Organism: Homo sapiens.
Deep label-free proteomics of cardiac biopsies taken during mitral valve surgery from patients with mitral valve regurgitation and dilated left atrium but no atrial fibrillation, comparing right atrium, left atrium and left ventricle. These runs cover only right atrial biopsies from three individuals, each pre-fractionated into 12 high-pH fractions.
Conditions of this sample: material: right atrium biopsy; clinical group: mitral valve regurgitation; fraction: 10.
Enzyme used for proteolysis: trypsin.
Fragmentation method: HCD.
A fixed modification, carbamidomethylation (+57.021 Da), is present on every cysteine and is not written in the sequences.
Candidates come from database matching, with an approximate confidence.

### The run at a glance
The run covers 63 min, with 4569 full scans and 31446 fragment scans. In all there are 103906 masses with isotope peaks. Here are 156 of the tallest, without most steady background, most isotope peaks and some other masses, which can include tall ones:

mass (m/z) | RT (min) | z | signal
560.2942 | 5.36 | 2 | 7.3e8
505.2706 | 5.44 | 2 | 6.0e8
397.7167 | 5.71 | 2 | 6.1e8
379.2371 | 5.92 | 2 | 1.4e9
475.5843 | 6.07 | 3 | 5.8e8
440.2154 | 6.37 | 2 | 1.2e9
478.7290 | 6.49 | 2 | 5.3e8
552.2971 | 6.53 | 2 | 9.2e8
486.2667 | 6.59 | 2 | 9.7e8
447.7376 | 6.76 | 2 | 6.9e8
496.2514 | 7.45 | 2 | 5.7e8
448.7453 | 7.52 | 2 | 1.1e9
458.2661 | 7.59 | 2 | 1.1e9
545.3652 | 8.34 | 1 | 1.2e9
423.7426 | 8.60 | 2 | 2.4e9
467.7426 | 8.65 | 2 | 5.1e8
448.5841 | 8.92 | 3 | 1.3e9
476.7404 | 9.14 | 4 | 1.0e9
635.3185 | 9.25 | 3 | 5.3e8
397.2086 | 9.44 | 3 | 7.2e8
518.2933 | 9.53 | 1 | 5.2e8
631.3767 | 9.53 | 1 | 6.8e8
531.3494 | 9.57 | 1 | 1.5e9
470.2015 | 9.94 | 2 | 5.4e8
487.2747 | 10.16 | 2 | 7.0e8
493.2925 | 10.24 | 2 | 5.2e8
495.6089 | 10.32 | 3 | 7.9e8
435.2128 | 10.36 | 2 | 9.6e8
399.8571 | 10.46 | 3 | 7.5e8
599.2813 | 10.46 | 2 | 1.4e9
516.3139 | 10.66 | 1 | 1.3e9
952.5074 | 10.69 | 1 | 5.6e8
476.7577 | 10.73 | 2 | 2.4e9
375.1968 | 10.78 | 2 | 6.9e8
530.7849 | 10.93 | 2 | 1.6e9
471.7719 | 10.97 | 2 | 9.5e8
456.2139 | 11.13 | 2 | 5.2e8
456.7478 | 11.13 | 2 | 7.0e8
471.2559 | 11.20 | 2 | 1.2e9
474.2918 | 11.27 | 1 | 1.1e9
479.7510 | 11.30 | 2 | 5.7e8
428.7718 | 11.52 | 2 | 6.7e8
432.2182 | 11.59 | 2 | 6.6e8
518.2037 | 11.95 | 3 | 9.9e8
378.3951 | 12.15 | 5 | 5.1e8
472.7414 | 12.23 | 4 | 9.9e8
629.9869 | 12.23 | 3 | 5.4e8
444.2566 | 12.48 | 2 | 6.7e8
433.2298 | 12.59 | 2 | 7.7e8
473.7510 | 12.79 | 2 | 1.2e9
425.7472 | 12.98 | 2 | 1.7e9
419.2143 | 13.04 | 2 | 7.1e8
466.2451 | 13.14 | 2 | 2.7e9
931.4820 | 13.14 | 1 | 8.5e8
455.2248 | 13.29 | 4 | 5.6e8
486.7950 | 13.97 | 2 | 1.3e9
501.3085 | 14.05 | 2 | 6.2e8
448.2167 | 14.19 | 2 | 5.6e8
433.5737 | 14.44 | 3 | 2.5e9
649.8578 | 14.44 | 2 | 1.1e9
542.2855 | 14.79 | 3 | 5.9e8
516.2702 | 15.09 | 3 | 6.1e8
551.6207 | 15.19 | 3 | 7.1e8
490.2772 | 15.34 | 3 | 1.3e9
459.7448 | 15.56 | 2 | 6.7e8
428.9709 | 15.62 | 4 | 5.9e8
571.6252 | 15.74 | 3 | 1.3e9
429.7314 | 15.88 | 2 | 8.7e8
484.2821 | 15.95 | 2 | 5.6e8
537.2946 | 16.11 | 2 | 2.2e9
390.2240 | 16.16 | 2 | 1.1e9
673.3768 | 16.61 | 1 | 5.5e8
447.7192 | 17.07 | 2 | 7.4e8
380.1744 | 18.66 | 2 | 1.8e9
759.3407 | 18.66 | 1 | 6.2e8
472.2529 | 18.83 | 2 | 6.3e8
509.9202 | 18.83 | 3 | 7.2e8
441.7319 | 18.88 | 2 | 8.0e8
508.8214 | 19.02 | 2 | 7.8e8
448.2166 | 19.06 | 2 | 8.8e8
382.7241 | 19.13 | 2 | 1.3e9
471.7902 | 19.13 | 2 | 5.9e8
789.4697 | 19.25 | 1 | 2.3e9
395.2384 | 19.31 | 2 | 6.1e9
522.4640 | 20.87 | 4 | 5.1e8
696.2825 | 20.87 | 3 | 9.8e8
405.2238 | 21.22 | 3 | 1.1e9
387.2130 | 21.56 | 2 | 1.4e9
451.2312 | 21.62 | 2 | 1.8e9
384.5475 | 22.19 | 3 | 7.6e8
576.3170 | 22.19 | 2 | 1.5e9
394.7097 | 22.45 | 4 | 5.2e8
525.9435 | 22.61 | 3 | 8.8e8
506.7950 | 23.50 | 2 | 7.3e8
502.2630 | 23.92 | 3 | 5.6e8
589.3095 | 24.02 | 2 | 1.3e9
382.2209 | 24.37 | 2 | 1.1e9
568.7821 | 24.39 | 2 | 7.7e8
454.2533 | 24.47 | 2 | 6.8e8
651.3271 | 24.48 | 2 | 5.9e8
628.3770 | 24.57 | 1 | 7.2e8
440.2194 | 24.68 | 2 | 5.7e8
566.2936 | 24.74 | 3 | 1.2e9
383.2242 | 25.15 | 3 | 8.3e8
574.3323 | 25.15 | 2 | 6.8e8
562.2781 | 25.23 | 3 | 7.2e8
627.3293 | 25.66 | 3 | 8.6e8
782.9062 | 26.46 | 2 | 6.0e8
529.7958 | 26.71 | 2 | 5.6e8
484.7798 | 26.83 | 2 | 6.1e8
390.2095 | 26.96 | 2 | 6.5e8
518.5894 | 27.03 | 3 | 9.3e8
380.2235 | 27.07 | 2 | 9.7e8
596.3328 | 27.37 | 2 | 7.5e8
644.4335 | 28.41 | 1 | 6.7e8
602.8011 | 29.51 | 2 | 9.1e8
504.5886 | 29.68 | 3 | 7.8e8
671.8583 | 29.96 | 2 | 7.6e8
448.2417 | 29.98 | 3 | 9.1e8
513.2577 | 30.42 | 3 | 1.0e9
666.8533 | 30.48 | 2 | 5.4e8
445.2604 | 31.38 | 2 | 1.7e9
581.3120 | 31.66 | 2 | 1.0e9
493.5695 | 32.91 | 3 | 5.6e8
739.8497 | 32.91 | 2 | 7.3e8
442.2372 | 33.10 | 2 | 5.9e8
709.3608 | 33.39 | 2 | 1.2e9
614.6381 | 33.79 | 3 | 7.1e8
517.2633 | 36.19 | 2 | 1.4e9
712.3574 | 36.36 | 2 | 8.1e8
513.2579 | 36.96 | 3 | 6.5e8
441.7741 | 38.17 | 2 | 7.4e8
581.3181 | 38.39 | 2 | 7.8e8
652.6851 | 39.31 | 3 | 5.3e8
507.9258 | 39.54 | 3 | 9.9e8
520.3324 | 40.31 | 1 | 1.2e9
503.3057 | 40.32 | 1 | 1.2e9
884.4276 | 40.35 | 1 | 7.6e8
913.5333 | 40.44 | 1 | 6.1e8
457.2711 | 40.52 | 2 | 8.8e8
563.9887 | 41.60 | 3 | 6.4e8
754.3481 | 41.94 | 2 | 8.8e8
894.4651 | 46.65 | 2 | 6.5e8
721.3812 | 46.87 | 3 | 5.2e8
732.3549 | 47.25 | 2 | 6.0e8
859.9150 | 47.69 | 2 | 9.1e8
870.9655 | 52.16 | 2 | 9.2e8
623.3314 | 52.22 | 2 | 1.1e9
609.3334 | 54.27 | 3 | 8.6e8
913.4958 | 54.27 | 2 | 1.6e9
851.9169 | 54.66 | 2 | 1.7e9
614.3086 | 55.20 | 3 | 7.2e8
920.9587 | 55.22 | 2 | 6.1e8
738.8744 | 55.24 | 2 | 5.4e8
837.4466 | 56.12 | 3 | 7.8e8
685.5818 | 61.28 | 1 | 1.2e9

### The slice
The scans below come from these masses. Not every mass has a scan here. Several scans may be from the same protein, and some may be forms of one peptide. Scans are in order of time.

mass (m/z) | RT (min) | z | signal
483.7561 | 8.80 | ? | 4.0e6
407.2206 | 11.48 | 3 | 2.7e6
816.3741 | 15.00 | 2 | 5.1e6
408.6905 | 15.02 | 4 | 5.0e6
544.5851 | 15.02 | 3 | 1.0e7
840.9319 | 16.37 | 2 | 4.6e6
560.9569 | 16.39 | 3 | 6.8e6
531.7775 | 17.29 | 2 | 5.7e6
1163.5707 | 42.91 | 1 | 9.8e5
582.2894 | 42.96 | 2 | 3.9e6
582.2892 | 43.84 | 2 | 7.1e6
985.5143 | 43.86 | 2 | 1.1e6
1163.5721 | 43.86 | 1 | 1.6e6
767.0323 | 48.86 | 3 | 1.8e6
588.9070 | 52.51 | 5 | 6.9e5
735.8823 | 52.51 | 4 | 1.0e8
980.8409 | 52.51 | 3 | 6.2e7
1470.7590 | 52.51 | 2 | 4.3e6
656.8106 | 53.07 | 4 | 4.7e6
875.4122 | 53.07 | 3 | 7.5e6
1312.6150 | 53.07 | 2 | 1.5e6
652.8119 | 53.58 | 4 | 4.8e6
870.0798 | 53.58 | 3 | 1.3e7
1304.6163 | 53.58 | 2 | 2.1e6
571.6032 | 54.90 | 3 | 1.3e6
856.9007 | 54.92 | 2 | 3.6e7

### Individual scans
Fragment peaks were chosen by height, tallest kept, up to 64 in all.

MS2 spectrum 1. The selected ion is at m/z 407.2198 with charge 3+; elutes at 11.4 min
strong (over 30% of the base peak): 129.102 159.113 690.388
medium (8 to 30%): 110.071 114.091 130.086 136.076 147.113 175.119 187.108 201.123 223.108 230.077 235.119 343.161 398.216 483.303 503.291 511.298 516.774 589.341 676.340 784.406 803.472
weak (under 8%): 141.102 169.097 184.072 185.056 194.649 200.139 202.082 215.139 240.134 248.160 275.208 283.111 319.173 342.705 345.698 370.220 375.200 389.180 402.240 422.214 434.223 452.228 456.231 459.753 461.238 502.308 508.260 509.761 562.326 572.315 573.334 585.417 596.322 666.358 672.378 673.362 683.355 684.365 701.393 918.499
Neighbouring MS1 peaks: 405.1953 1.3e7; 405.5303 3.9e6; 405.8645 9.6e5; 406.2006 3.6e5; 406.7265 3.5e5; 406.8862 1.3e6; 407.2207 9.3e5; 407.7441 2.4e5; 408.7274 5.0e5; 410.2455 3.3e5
Ion assignments: 147.113 y1; 502.308 y4; 589.341 y5; 690.388 y6; 345.698 y6^2+; 803.472 y7; 402.240 y7^2+; 918.499 y8; 459.753 y8^2+; 516.774 y9^2+; 187.108 b2; 129.102 y1-H2O; 130.086 y1-NH3; 200.139 y2-H2O; 201.123 y2-NH3; 572.315 y5-NH3; 672.378 y6-H2O; 673.362 y6-NH3; 508.260 y9-NH3^2+; 169.097 b2-H2O; 159.113 a2; 202.082 int(ND-CO); 215.139 int(LT); 230.077 int(ND); 343.161 int(NDL)
Candidates:
1. SVNDLTSQRAK isolated at M+1	confident, 99%

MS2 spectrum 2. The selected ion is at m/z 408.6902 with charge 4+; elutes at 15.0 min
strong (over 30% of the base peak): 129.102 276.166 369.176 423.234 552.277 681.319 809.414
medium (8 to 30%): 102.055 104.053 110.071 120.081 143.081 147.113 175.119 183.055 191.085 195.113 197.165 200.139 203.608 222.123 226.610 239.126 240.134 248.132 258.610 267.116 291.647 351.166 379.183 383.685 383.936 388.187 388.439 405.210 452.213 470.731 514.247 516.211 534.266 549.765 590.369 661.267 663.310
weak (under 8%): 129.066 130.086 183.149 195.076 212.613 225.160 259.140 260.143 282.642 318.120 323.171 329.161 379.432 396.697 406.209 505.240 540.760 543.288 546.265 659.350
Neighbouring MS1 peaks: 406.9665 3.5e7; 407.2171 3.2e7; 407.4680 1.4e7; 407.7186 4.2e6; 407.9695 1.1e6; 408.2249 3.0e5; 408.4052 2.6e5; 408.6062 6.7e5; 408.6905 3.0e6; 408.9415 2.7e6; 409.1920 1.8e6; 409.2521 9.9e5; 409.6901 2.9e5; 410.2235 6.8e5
Ion assignments: 175.119 y1; 276.166 y2; 423.234 y3; 552.277 y4; 681.319 y5; 809.414 y6; 405.210 y6^2+; 470.731 y7^2+; 514.247 y8^2+; 549.765 y9^2+; 259.140 y2-NH3; 406.209 y3-NH3; 203.608 y3-NH3^2+; 534.266 y4-H2O; 663.310 y5-H2O; 396.697 y6-NH3^2+; 505.240 y8-H2O^2+; 540.760 y9-H2O^2+; 240.134 b2-H2O; 369.176 b3-H2O; 516.211 b4-H2O; 258.610 b4-H2O^2+; 102.055 a1; 260.143 int(MK); 104.053 immonium M; 120.081 immonium F
Candidates:
1. EKEM[Oxidation]ASMKEEFTR	confident, 99%

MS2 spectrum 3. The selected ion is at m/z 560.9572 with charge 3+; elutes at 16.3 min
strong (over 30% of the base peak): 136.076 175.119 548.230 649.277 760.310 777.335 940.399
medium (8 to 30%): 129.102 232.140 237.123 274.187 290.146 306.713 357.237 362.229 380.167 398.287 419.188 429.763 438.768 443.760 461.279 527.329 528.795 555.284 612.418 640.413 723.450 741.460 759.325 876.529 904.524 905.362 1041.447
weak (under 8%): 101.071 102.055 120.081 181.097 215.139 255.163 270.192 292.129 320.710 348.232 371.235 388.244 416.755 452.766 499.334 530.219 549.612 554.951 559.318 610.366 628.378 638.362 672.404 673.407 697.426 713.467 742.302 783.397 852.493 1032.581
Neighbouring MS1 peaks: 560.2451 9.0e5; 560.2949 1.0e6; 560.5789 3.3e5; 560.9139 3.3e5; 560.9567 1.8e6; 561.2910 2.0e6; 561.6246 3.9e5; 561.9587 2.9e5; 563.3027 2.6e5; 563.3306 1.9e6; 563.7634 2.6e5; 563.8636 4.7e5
Ion assignments: 175.119 y1; 290.146 y2; 419.188 y3; 548.230 y4; 649.277 y5; 777.335 y6; 940.399 y7; 1041.447 y8; 270.192 b2; 398.287 b3; 527.329 b4; 640.413 b5; 320.710 b5^2+; 741.460 b6; 371.235 b6^2+; 904.524 b7; 452.766 b7^2+; 1032.581 b8; 530.219 y4-H2O; 759.325 y6-H2O; 760.310 y6-NH3; 380.167 y6-H2O^2+; 255.163 b4-H2O^2+; 723.450 b6-H2O; 362.229 b6-H2O^2+; 443.760 b7-H2O^2+; 499.334 a4; 612.418 a5; 713.467 a6; 876.529 a7; 554.951 precursor-H2O^3+; 555.284 precursor-NH3^3+; 215.139 int(LT); 292.129 int(YQ); 101.071 immonium Q; 102.055 immonium E; 136.076 immonium Y
Candidates:
1. RIKELTYQTEEDR	confident, 99%

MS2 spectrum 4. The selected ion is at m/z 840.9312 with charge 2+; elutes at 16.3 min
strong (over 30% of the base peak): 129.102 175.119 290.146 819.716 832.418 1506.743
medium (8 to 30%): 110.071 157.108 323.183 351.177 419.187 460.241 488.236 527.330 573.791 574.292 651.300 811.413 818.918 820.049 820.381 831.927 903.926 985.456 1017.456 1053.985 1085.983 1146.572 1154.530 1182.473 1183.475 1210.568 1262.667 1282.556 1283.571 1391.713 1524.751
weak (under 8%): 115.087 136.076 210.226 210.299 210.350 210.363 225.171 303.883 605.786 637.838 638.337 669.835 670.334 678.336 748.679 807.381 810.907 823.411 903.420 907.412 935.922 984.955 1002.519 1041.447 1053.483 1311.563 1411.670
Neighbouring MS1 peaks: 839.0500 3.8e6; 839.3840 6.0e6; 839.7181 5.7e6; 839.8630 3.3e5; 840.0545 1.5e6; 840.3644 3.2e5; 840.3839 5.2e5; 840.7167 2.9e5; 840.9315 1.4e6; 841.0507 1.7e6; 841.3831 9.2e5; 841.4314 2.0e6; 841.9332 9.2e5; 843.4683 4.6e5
Same neutral mass as scan 3, at another charge and at about the same time. Recurring here: scan 3's b4, y1, y2, y3 and y8.
Ion assignments: 175.119 y1; 290.146 y2; 419.187 y3; 1041.447 y8; 1154.530 y9; 1283.571 y10; 1411.670 y11; 1524.751 y12; 527.330 b4; 1262.667 b10; 1391.713 b11; 1506.743 b12; 157.108 y1-H2O; 831.927 precursor-H2O^2+; 832.418 precursor-NH3^2+; 136.076 immonium Y
Candidates:
1. RIKELTYQTEEDR	confident, 99%
Probably co-isolated: AAAHHYGAQCDKPNKEFM[Oxidation]LCR (3+), giving 351.177 b4; 488.236 b5; 651.300 b6; 907.412 b9; 1182.473 b11; 1210.568 y9

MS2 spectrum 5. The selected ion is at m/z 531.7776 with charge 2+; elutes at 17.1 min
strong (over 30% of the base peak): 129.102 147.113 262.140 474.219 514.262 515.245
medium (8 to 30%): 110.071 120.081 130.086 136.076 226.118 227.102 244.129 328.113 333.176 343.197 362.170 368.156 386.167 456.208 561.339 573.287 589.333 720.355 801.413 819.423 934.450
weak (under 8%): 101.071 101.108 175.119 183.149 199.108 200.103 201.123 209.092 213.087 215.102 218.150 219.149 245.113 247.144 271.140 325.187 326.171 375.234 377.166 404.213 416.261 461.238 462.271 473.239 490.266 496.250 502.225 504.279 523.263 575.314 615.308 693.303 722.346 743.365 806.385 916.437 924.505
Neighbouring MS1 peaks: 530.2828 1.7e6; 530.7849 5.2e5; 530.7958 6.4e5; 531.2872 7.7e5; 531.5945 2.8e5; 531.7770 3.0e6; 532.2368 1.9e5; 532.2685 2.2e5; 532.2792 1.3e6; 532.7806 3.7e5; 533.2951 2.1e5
Ion assignments: 147.113 y1; 262.140 y2; 377.166 y3; 474.219 y4; 573.287 y5; 720.355 y6; 819.423 y7; 934.450 y8; 244.129 b2; 343.197 b3; 490.266 b4; 589.333 b5; 801.413 b7; 916.437 b8; 129.102 y1-H2O; 130.086 y1-NH3; 245.113 y2-NH3; 456.208 y4-H2O; 226.118 b2-H2O; 227.102 b2-NH3; 325.187 b3-H2O; 326.171 b3-NH3; 473.239 b4-NH3; 101.108 a1; 462.271 a4; 561.339 a5; 523.263 precursor-NH3^2+; 213.087 int(PD); 215.102 int(DV); 219.149 int(VF-CO); 247.144 int(VF); 328.113 int(PDD); 362.170 int(DVF); 461.238 int(DVFV); 120.081 immonium F
Candidates:
1. KDVFVPDDK	confident, 99%

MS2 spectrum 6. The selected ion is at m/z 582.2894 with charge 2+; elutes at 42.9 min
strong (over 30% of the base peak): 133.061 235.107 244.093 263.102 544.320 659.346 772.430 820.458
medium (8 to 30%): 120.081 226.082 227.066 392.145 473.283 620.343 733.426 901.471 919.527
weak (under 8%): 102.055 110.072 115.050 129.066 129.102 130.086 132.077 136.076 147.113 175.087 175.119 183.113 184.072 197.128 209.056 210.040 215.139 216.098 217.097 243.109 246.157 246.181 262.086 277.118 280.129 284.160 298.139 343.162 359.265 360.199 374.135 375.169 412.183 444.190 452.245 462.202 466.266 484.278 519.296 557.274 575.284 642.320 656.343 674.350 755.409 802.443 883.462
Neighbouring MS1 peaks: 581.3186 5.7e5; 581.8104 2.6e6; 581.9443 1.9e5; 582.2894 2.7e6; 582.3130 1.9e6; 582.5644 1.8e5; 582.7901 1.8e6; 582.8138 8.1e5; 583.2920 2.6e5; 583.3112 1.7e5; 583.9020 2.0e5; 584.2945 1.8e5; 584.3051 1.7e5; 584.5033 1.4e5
Ion assignments: 175.119 y1; 246.157 y2; 360.199 y3; 473.283 y4; 544.320 y5; 659.346 y6; 772.430 y7; 901.471 y8; 263.102 b2; 392.145 b3; 642.320 y6-NH3; 755.409 y7-NH3; 883.462 y8-H2O; 374.135 b3-H2O; 235.107 a2; 277.118 int(FE); 102.055 immonium E; 120.081 immonium F
Candidates:
1. DFELN[Deamidated]ALNAR	confident, 99%

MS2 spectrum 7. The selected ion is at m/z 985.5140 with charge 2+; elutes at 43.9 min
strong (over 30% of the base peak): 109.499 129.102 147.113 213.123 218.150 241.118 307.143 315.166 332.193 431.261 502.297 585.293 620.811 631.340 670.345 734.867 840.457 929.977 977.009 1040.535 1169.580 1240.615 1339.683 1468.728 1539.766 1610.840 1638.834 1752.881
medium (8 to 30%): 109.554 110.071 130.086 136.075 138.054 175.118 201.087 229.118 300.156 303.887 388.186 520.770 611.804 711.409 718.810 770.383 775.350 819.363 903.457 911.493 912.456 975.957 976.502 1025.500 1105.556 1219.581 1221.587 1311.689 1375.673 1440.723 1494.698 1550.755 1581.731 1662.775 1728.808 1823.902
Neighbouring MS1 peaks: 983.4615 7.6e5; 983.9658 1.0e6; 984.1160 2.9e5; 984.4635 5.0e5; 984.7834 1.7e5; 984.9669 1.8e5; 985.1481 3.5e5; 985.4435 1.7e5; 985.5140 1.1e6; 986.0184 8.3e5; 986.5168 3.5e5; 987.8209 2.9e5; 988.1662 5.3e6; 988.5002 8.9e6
Ion assignments: 147.113 y1; 218.150 y2; 332.193 y3; 431.261 y4; 502.297 y5; 631.340 y6; 711.409 b6; 840.457 b7; 911.493 b8; 1040.535 b9; 520.770 b9^2+; 1169.580 b10; 585.293 b10^2+; 1240.615 b11; 620.811 b11^2+; 1339.683 b12; 670.345 b12^2+; 1468.728 b13; 734.867 b13^2+; 1539.766 b14; 770.383 b14^2+; 1638.834 b15; 1752.881 b16; 1823.902 b17; 912.456 b17^2+; 129.102 y1-H2O; 130.086 y1-NH3; 315.166 y3-NH3; 611.804 b11-H2O^2+; 903.457 b17-H2O^2+; 1311.689 a12; 1440.723 a13; 1610.840 a15; 976.502 precursor-H2O^2+; 201.087 int(EA); 229.118 int(VE); 300.156 int(EAV)
Candidates:
1. LAQRLQ[Deamidated]EAEEAVEAVNAK	tentative, 55%
2. LAQ[Deamidated]RLQEAEEAVEAVNAK	tentative, 40%

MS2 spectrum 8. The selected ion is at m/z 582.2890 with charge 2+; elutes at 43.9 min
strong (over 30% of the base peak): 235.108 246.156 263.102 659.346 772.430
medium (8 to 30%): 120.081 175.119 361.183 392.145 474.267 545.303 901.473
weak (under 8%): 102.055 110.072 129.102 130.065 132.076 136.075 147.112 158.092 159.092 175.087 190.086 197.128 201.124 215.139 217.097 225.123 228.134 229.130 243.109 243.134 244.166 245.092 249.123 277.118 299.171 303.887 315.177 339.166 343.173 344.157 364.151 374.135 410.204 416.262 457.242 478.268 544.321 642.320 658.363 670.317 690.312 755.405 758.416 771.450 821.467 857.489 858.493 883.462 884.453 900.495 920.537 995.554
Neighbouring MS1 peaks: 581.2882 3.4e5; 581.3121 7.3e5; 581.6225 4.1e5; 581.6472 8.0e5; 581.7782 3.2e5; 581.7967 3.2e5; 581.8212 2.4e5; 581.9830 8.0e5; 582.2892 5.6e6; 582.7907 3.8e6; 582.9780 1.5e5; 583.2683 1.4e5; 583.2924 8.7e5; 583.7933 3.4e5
The same precursor as scan 6. A modification may sit on another residue here, which would move the fragments between the two sites. Recurring here: scan 6's b2, b3, y1, y2, y6, y7 and y8.
Ion assignments: 175.119 y1; 246.156 y2; 361.183 y3; 474.267 y4; 545.303 y5; 659.346 y6; 772.430 y7; 901.473 y8; 263.102 b2; 392.145 b3; 690.312 b6; 158.092 y1-NH3; 229.130 y2-NH3; 343.173 y3-H2O; 344.157 y3-NH3; 457.242 y4-NH3; 642.320 y6-NH3; 755.405 y7-NH3; 883.462 y8-H2O; 884.453 y8-NH3; 245.092 b2-H2O; 374.135 b3-H2O; 235.108 a2; 364.151 a3; 215.139 int(EL-CO); 225.123 int(EL-H2O); 228.134 int(LN); 243.134 int(EL); 249.123 int(FE-CO); 277.118 int(FE); 299.171 int(LNA); 102.055 immonium E; 120.081 immonium F
Candidates:
1. DFELNALN[Deamidated]AR	confident, 99%

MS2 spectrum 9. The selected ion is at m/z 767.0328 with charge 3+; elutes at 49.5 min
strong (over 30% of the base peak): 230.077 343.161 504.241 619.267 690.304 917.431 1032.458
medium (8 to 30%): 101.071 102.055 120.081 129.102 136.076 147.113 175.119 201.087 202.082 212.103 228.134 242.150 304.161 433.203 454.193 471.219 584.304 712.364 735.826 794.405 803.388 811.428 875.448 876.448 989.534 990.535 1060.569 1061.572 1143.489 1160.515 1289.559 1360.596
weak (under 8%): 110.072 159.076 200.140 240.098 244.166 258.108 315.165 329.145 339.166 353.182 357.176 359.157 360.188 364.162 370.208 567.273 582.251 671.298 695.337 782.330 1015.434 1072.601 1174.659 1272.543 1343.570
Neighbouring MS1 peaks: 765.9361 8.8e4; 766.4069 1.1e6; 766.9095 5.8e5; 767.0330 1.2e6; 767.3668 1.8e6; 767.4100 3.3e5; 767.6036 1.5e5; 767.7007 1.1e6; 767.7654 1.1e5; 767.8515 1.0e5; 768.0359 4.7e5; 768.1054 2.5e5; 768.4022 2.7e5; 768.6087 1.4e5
Ion assignments: 175.119 y1; 304.161 y2; 433.203 y3; 504.241 y4; 619.267 y5; 690.304 y6; 803.388 y7; 917.431 y8; 1032.458 y9; 1160.515 y10; 1289.559 y11; 1360.596 y12; 230.077 b2; 343.161 b3; 471.219 b4; 584.304 b5; 712.364 b6; 811.428 b7; 1015.434 y9-NH3; 1143.489 y10-NH3; 1272.543 y11-NH3; 1343.570 y12-NH3; 735.826 y13-H2O^2+; 454.193 b4-NH3; 567.273 b5-NH3; 695.337 b6-NH3; 794.405 b7-NH3; 202.082 a2; 315.165 a3; 200.140 int(QV-CO); 201.087 int(AE); 228.134 int(QV); 240.098 int(EQ-H2O); 242.150 int(LQ); 258.108 int(EQ); 329.145 int(QAE); 357.176 int(DLQ); 370.208 int(QLQ); 101.071 immonium Q; 102.055 immonium E
Candidates:
1. NDLQLQVQAEQDNLADAEER	confident, 99%

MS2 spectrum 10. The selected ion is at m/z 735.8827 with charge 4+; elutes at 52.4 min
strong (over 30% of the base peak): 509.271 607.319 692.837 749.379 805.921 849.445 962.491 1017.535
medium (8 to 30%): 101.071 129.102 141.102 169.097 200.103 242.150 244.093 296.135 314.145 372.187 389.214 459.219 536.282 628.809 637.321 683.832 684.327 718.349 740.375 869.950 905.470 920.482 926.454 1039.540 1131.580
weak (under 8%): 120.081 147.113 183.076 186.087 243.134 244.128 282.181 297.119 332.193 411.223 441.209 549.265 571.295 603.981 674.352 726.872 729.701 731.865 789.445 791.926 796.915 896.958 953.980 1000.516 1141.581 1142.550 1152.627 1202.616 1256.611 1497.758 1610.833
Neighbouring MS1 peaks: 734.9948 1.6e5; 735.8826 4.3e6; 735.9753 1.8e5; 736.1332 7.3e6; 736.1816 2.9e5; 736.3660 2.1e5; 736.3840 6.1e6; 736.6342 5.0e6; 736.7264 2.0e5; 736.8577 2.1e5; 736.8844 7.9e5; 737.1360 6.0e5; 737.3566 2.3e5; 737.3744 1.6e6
Ion assignments: 147.113 y1; 332.193 y3; 389.214 y4; 536.282 y5; 607.319 y6; 849.445 y8; 920.482 y9; 1017.535 y10; 509.271 y10^2+; 1131.580 y11; 1202.616 y12; 244.128 b2; 372.187 b3; 459.219 b4; 1141.581 b11; 571.295 b11^2+; 1256.611 b12; 628.809 b12^2+; 692.837 b13^2+; 1497.758 b14; 749.379 b14^2+; 1610.833 b15; 805.921 b15^2+; 869.950 b16^2+; 905.470 b17^2+; 603.981 b17^3+; 962.491 b18^2+; 674.352 b19^3+; 129.102 y1-H2O; 718.349 y7-H2O; 1000.516 y10-NH3; 441.209 b4-H2O; 683.832 b13-H2O^2+; 684.327 b13-NH3^2+; 740.375 b14-H2O^2+; 796.915 b15-H2O^2+; 896.958 b17-NH3^2+; 953.980 b18-NH3^2+; 141.102 int(PA-CO); 169.097 int(PA); 186.087 int(AN); 200.103 int(QA); 242.150 int(QI); 243.134 int(LE); 244.093 int(DQ); 282.181 int(PAL); 314.145 int(QAN); 411.223 int(PALE); 101.071 immonium Q; 120.081 immonium F
Candidates:
1. KDQSPGKGTLEDQIIQANPALEAFGNAK	confident, 99%

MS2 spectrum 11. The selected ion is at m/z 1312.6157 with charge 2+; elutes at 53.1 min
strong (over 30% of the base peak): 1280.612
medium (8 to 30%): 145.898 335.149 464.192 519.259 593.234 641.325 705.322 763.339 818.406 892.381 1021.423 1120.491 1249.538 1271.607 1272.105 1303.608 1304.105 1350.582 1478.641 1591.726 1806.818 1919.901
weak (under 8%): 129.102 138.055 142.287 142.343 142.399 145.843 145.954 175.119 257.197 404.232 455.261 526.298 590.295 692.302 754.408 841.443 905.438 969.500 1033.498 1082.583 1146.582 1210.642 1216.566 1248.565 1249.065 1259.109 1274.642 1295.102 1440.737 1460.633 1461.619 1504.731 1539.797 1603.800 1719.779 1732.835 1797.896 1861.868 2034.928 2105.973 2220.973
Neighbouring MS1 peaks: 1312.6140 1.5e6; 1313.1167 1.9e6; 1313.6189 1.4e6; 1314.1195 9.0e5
Ion assignments: 175.119 y1; 335.149 y2; 464.192 y3; 593.234 y4; 692.302 y5; 763.339 y6; 892.381 y7; 1021.423 y8; 1120.491 y9; 1249.538 y10; 1350.582 y11; 1478.641 y12; 1591.726 y13; 1719.779 y14; 1806.818 y15; 1919.901 y16; 2034.928 y17; 2105.973 y18; 2220.973 y19; 1248.565 y21^2+; 257.197 b2; 404.232 b3; 519.259 b4; 590.295 b5; 705.322 b6; 818.406 b7; 905.438 b8; 1033.498 b9; 1146.582 b10; 1274.642 b11; 1504.731 b13; 1603.800 b14; 1732.835 b15; 1861.868 b16; 1460.633 y12-H2O; 1461.619 y12-NH3; 1216.566 y21-CH4SO^2+; 455.261 b4-CH4SO; 526.298 b5-CH4SO; 641.325 b6-CH4SO; 754.408 b7-CH4SO; 841.443 b8-CH4SO; 969.500 b9-CH4SO; 1082.583 b10-CH4SO; 1210.642 b11-CH4SO; 1440.737 b13-CH4SO; 1539.797 b14-CH4SO; 1797.896 b16-CH4SO; 1280.612 precursor-CH4SO^2+; 1303.608 precursor-H2O^2+; 1304.105 precursor-NH3^2+; 1249.065 y21^2+ M+1
Candidates:
1. KKM[Oxidation]DADLSQLQTEVEEAVQ[Deamidated]ECR	confident, 99%

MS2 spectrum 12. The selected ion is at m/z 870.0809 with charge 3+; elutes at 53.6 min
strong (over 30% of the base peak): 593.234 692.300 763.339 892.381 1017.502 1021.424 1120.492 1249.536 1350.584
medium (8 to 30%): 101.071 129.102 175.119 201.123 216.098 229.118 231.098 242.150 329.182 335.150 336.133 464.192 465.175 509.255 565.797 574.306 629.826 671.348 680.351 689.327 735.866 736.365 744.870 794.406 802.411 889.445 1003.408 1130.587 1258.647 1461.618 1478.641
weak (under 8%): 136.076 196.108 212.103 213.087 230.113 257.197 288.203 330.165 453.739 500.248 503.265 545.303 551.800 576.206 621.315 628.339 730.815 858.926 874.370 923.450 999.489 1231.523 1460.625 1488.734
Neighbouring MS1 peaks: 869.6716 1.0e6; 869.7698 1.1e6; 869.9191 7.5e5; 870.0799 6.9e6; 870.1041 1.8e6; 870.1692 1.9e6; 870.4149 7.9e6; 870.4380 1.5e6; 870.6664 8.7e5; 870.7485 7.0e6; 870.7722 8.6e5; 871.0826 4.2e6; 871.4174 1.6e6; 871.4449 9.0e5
Against scan 11, this peptide measures about 16.00 Da lighter. Recurring here: scan 11's y5, y6, y7, y8, y9, y10, y11 and y12. Moved by the same mass: scan 11's b4 to 503.265, b5 to 574.306, b6 to 689.327, b7 to 802.411, b8 to 889.445.
Ion assignments: 175.119 y1; 335.150 y2; 464.192 y3; 593.234 y4; 692.300 y5; 763.339 y6; 892.381 y7; 1021.424 y8; 1120.492 y9; 1249.536 y10; 1350.584 y11; 1478.641 y12; 257.197 b2; 129.102 b2^2+; 503.265 b4; 574.306 b5; 689.327 b6; 802.411 b7; 889.445 b8; 1017.502 b9; 509.255 b9^2+; 1130.587 b10; 565.797 b10^2+; 1258.647 b11; 629.826 b11^2+; 680.351 b12^2+; 1488.734 b13; 744.870 b13^2+; 794.406 b14^2+; 858.926 b15^2+; 923.450 b16^2+; 576.206 y4-NH3; 874.370 y7-H2O; 1003.408 y8-H2O; 1231.523 y10-H2O; 1460.625 y12-H2O; 1461.618 y12-NH3; 730.815 y12-H2O^2+; 999.489 b9-H2O; 500.248 b9-H2O^2+; 621.315 b11-NH3^2+; 671.348 b12-H2O^2+; 735.866 b13-H2O^2+; 736.365 b13-NH3^2+; 201.123 int(LS); 212.103 int(QT-H2O); 213.087 int(TE-H2O); 216.098 int(SQ); 229.118 int(DL); 230.113 int(QT); 231.098 int(TE); 242.150 int(QL); 329.182 int(LSQ); 330.165 int(TEV); 101.071 immonium Q
Candidates:
1. KKMDADLSQLQTEVEEAVQ[Deamidated]ECR	fairly confident, 95%

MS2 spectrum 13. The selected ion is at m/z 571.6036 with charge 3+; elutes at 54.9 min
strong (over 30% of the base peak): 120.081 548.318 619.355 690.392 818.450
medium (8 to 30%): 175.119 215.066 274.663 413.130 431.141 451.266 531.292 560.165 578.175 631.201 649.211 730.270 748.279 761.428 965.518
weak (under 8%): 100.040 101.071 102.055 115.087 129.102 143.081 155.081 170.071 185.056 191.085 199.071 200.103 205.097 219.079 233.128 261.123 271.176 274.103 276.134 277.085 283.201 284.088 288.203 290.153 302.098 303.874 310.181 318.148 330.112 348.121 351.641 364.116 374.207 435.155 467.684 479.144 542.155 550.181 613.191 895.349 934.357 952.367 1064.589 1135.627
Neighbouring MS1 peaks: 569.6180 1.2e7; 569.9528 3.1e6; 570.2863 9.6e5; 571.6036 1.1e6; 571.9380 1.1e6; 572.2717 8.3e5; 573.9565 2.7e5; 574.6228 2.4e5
Ion assignments: 175.119 y1; 288.203 y2; 451.266 y3; 548.318 y4; 274.663 y4^2+; 619.355 y5; 310.181 y5^2+; 690.392 y6; 761.428 y7; 818.450 y8; 965.518 y9; 1064.589 y10; 1135.627 y11; 100.040 b1; 215.066 b2; 302.098 b3; 431.141 b4; 578.175 b5; 649.211 b6; 748.279 b7; 895.349 b8; 952.367 b9; 271.176 y2-NH3; 531.292 y4-NH3; 284.088 b3-H2O; 413.130 b4-H2O; 560.165 b5-H2O; 631.201 b6-H2O; 730.270 b7-H2O; 934.357 b9-H2O; 274.103 a3; 550.181 a5; 115.087 int(AA-CO); 143.081 int(AA); 191.085 int(M[Oxidation]A-CO); 200.103 int(GAA); 205.097 int(FG); 219.079 int(M[Oxidation]A); 233.128 int(PY-CO); 261.123 int(PY); 276.134 int(FGA); 277.085 int(EM[Oxidation]); 318.148 int(M[Oxidation]AV); 330.112 int(EM[Oxidation]A-H2O); 348.121 int(EM[Oxidation]A); 364.116 int(SEM[Oxidation]); 374.207 int(PYL); 435.155 int(SEM[Oxidation]A); 479.144 int(DSEM[Oxidation]); 102.055 immonium E; 120.081 immonium F
Candidates:
1. [Acetyl]-GDSEM[Oxidation]AVFGAAAPYLR	confident, 99%

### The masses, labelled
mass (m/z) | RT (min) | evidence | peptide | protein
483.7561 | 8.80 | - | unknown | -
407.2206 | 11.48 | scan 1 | SVNDLTSQRAK isolated at M+1 | MYH7
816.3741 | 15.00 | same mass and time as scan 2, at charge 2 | EKEM[Oxidation]ASMKEEFTR | MYH7
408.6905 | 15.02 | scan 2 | EKEM[Oxidation]ASMKEEFTR | MYH7
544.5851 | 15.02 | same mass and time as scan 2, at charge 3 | EKEM[Oxidation]ASMKEEFTR | MYH7
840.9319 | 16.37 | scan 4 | RIKELTYQTEEDR | MYH7
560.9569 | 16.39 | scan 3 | RIKELTYQTEEDR | MYH7
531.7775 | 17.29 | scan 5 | KDVFVPDDK | MYH7
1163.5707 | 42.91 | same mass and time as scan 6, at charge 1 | DFELN[Deamidated]ALNAR | MYH7
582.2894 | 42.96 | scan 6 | DFELN[Deamidated]ALNAR | MYH7
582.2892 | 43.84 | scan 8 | DFELNALN[Deamidated]AR | MYH7
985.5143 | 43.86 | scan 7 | LAQRLQ[Deamidated]EAEEAVEAVNAK (site uncertain) | MYH7
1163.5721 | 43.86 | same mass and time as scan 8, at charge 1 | DFELNALN[Deamidated]AR | MYH7
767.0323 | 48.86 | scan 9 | NDLQLQVQAEQDNLADAEER | MYH7
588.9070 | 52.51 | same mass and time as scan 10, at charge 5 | KDQSPGKGTLEDQIIQANPALEAFGNAK | MYH7
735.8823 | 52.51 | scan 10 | KDQSPGKGTLEDQIIQANPALEAFGNAK | MYH7
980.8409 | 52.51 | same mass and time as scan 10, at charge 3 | KDQSPGKGTLEDQIIQANPALEAFGNAK | MYH7
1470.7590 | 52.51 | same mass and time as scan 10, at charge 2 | KDQSPGKGTLEDQIIQANPALEAFGNAK | MYH7
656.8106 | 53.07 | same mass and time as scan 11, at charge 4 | KKM[Oxidation]DADLSQLQTEVEEAVQ[Deamidated]ECR | MYH7
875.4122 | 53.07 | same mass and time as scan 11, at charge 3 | KKM[Oxidation]DADLSQLQTEVEEAVQ[Deamidated]ECR | MYH7
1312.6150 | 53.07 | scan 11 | KKM[Oxidation]DADLSQLQTEVEEAVQ[Deamidated]ECR | MYH7
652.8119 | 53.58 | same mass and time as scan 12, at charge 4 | KKMDADLSQLQTEVEEAVQ[Deamidated]ECR | MYH7
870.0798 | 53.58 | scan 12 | KKMDADLSQLQTEVEEAVQ[Deamidated]ECR | MYH7
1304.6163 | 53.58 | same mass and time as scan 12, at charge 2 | KKMDADLSQLQTEVEEAVQ[Deamidated]ECR | MYH7
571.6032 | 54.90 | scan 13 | [Acetyl]-GDSEM[Oxidation]AVFGAAAPYLR | MYH7
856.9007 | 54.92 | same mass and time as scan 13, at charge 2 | [Acetyl]-GDSEM[Oxidation]AVFGAAAPYLR | MYH7

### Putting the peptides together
- Scans 1, 2, 3, 4, 5, 6, 7, 8, 9, 10, 11, 12 and 13: 10 peptides of Myosin-7 (MYH7, P12883). These scans cover residues 2-17, 35-43, 207-234, 846-858, 885-904, 1084-1093, 1269-1279, 1393-1410, 1728-1749 and 1846-1858 of its 1935 residues.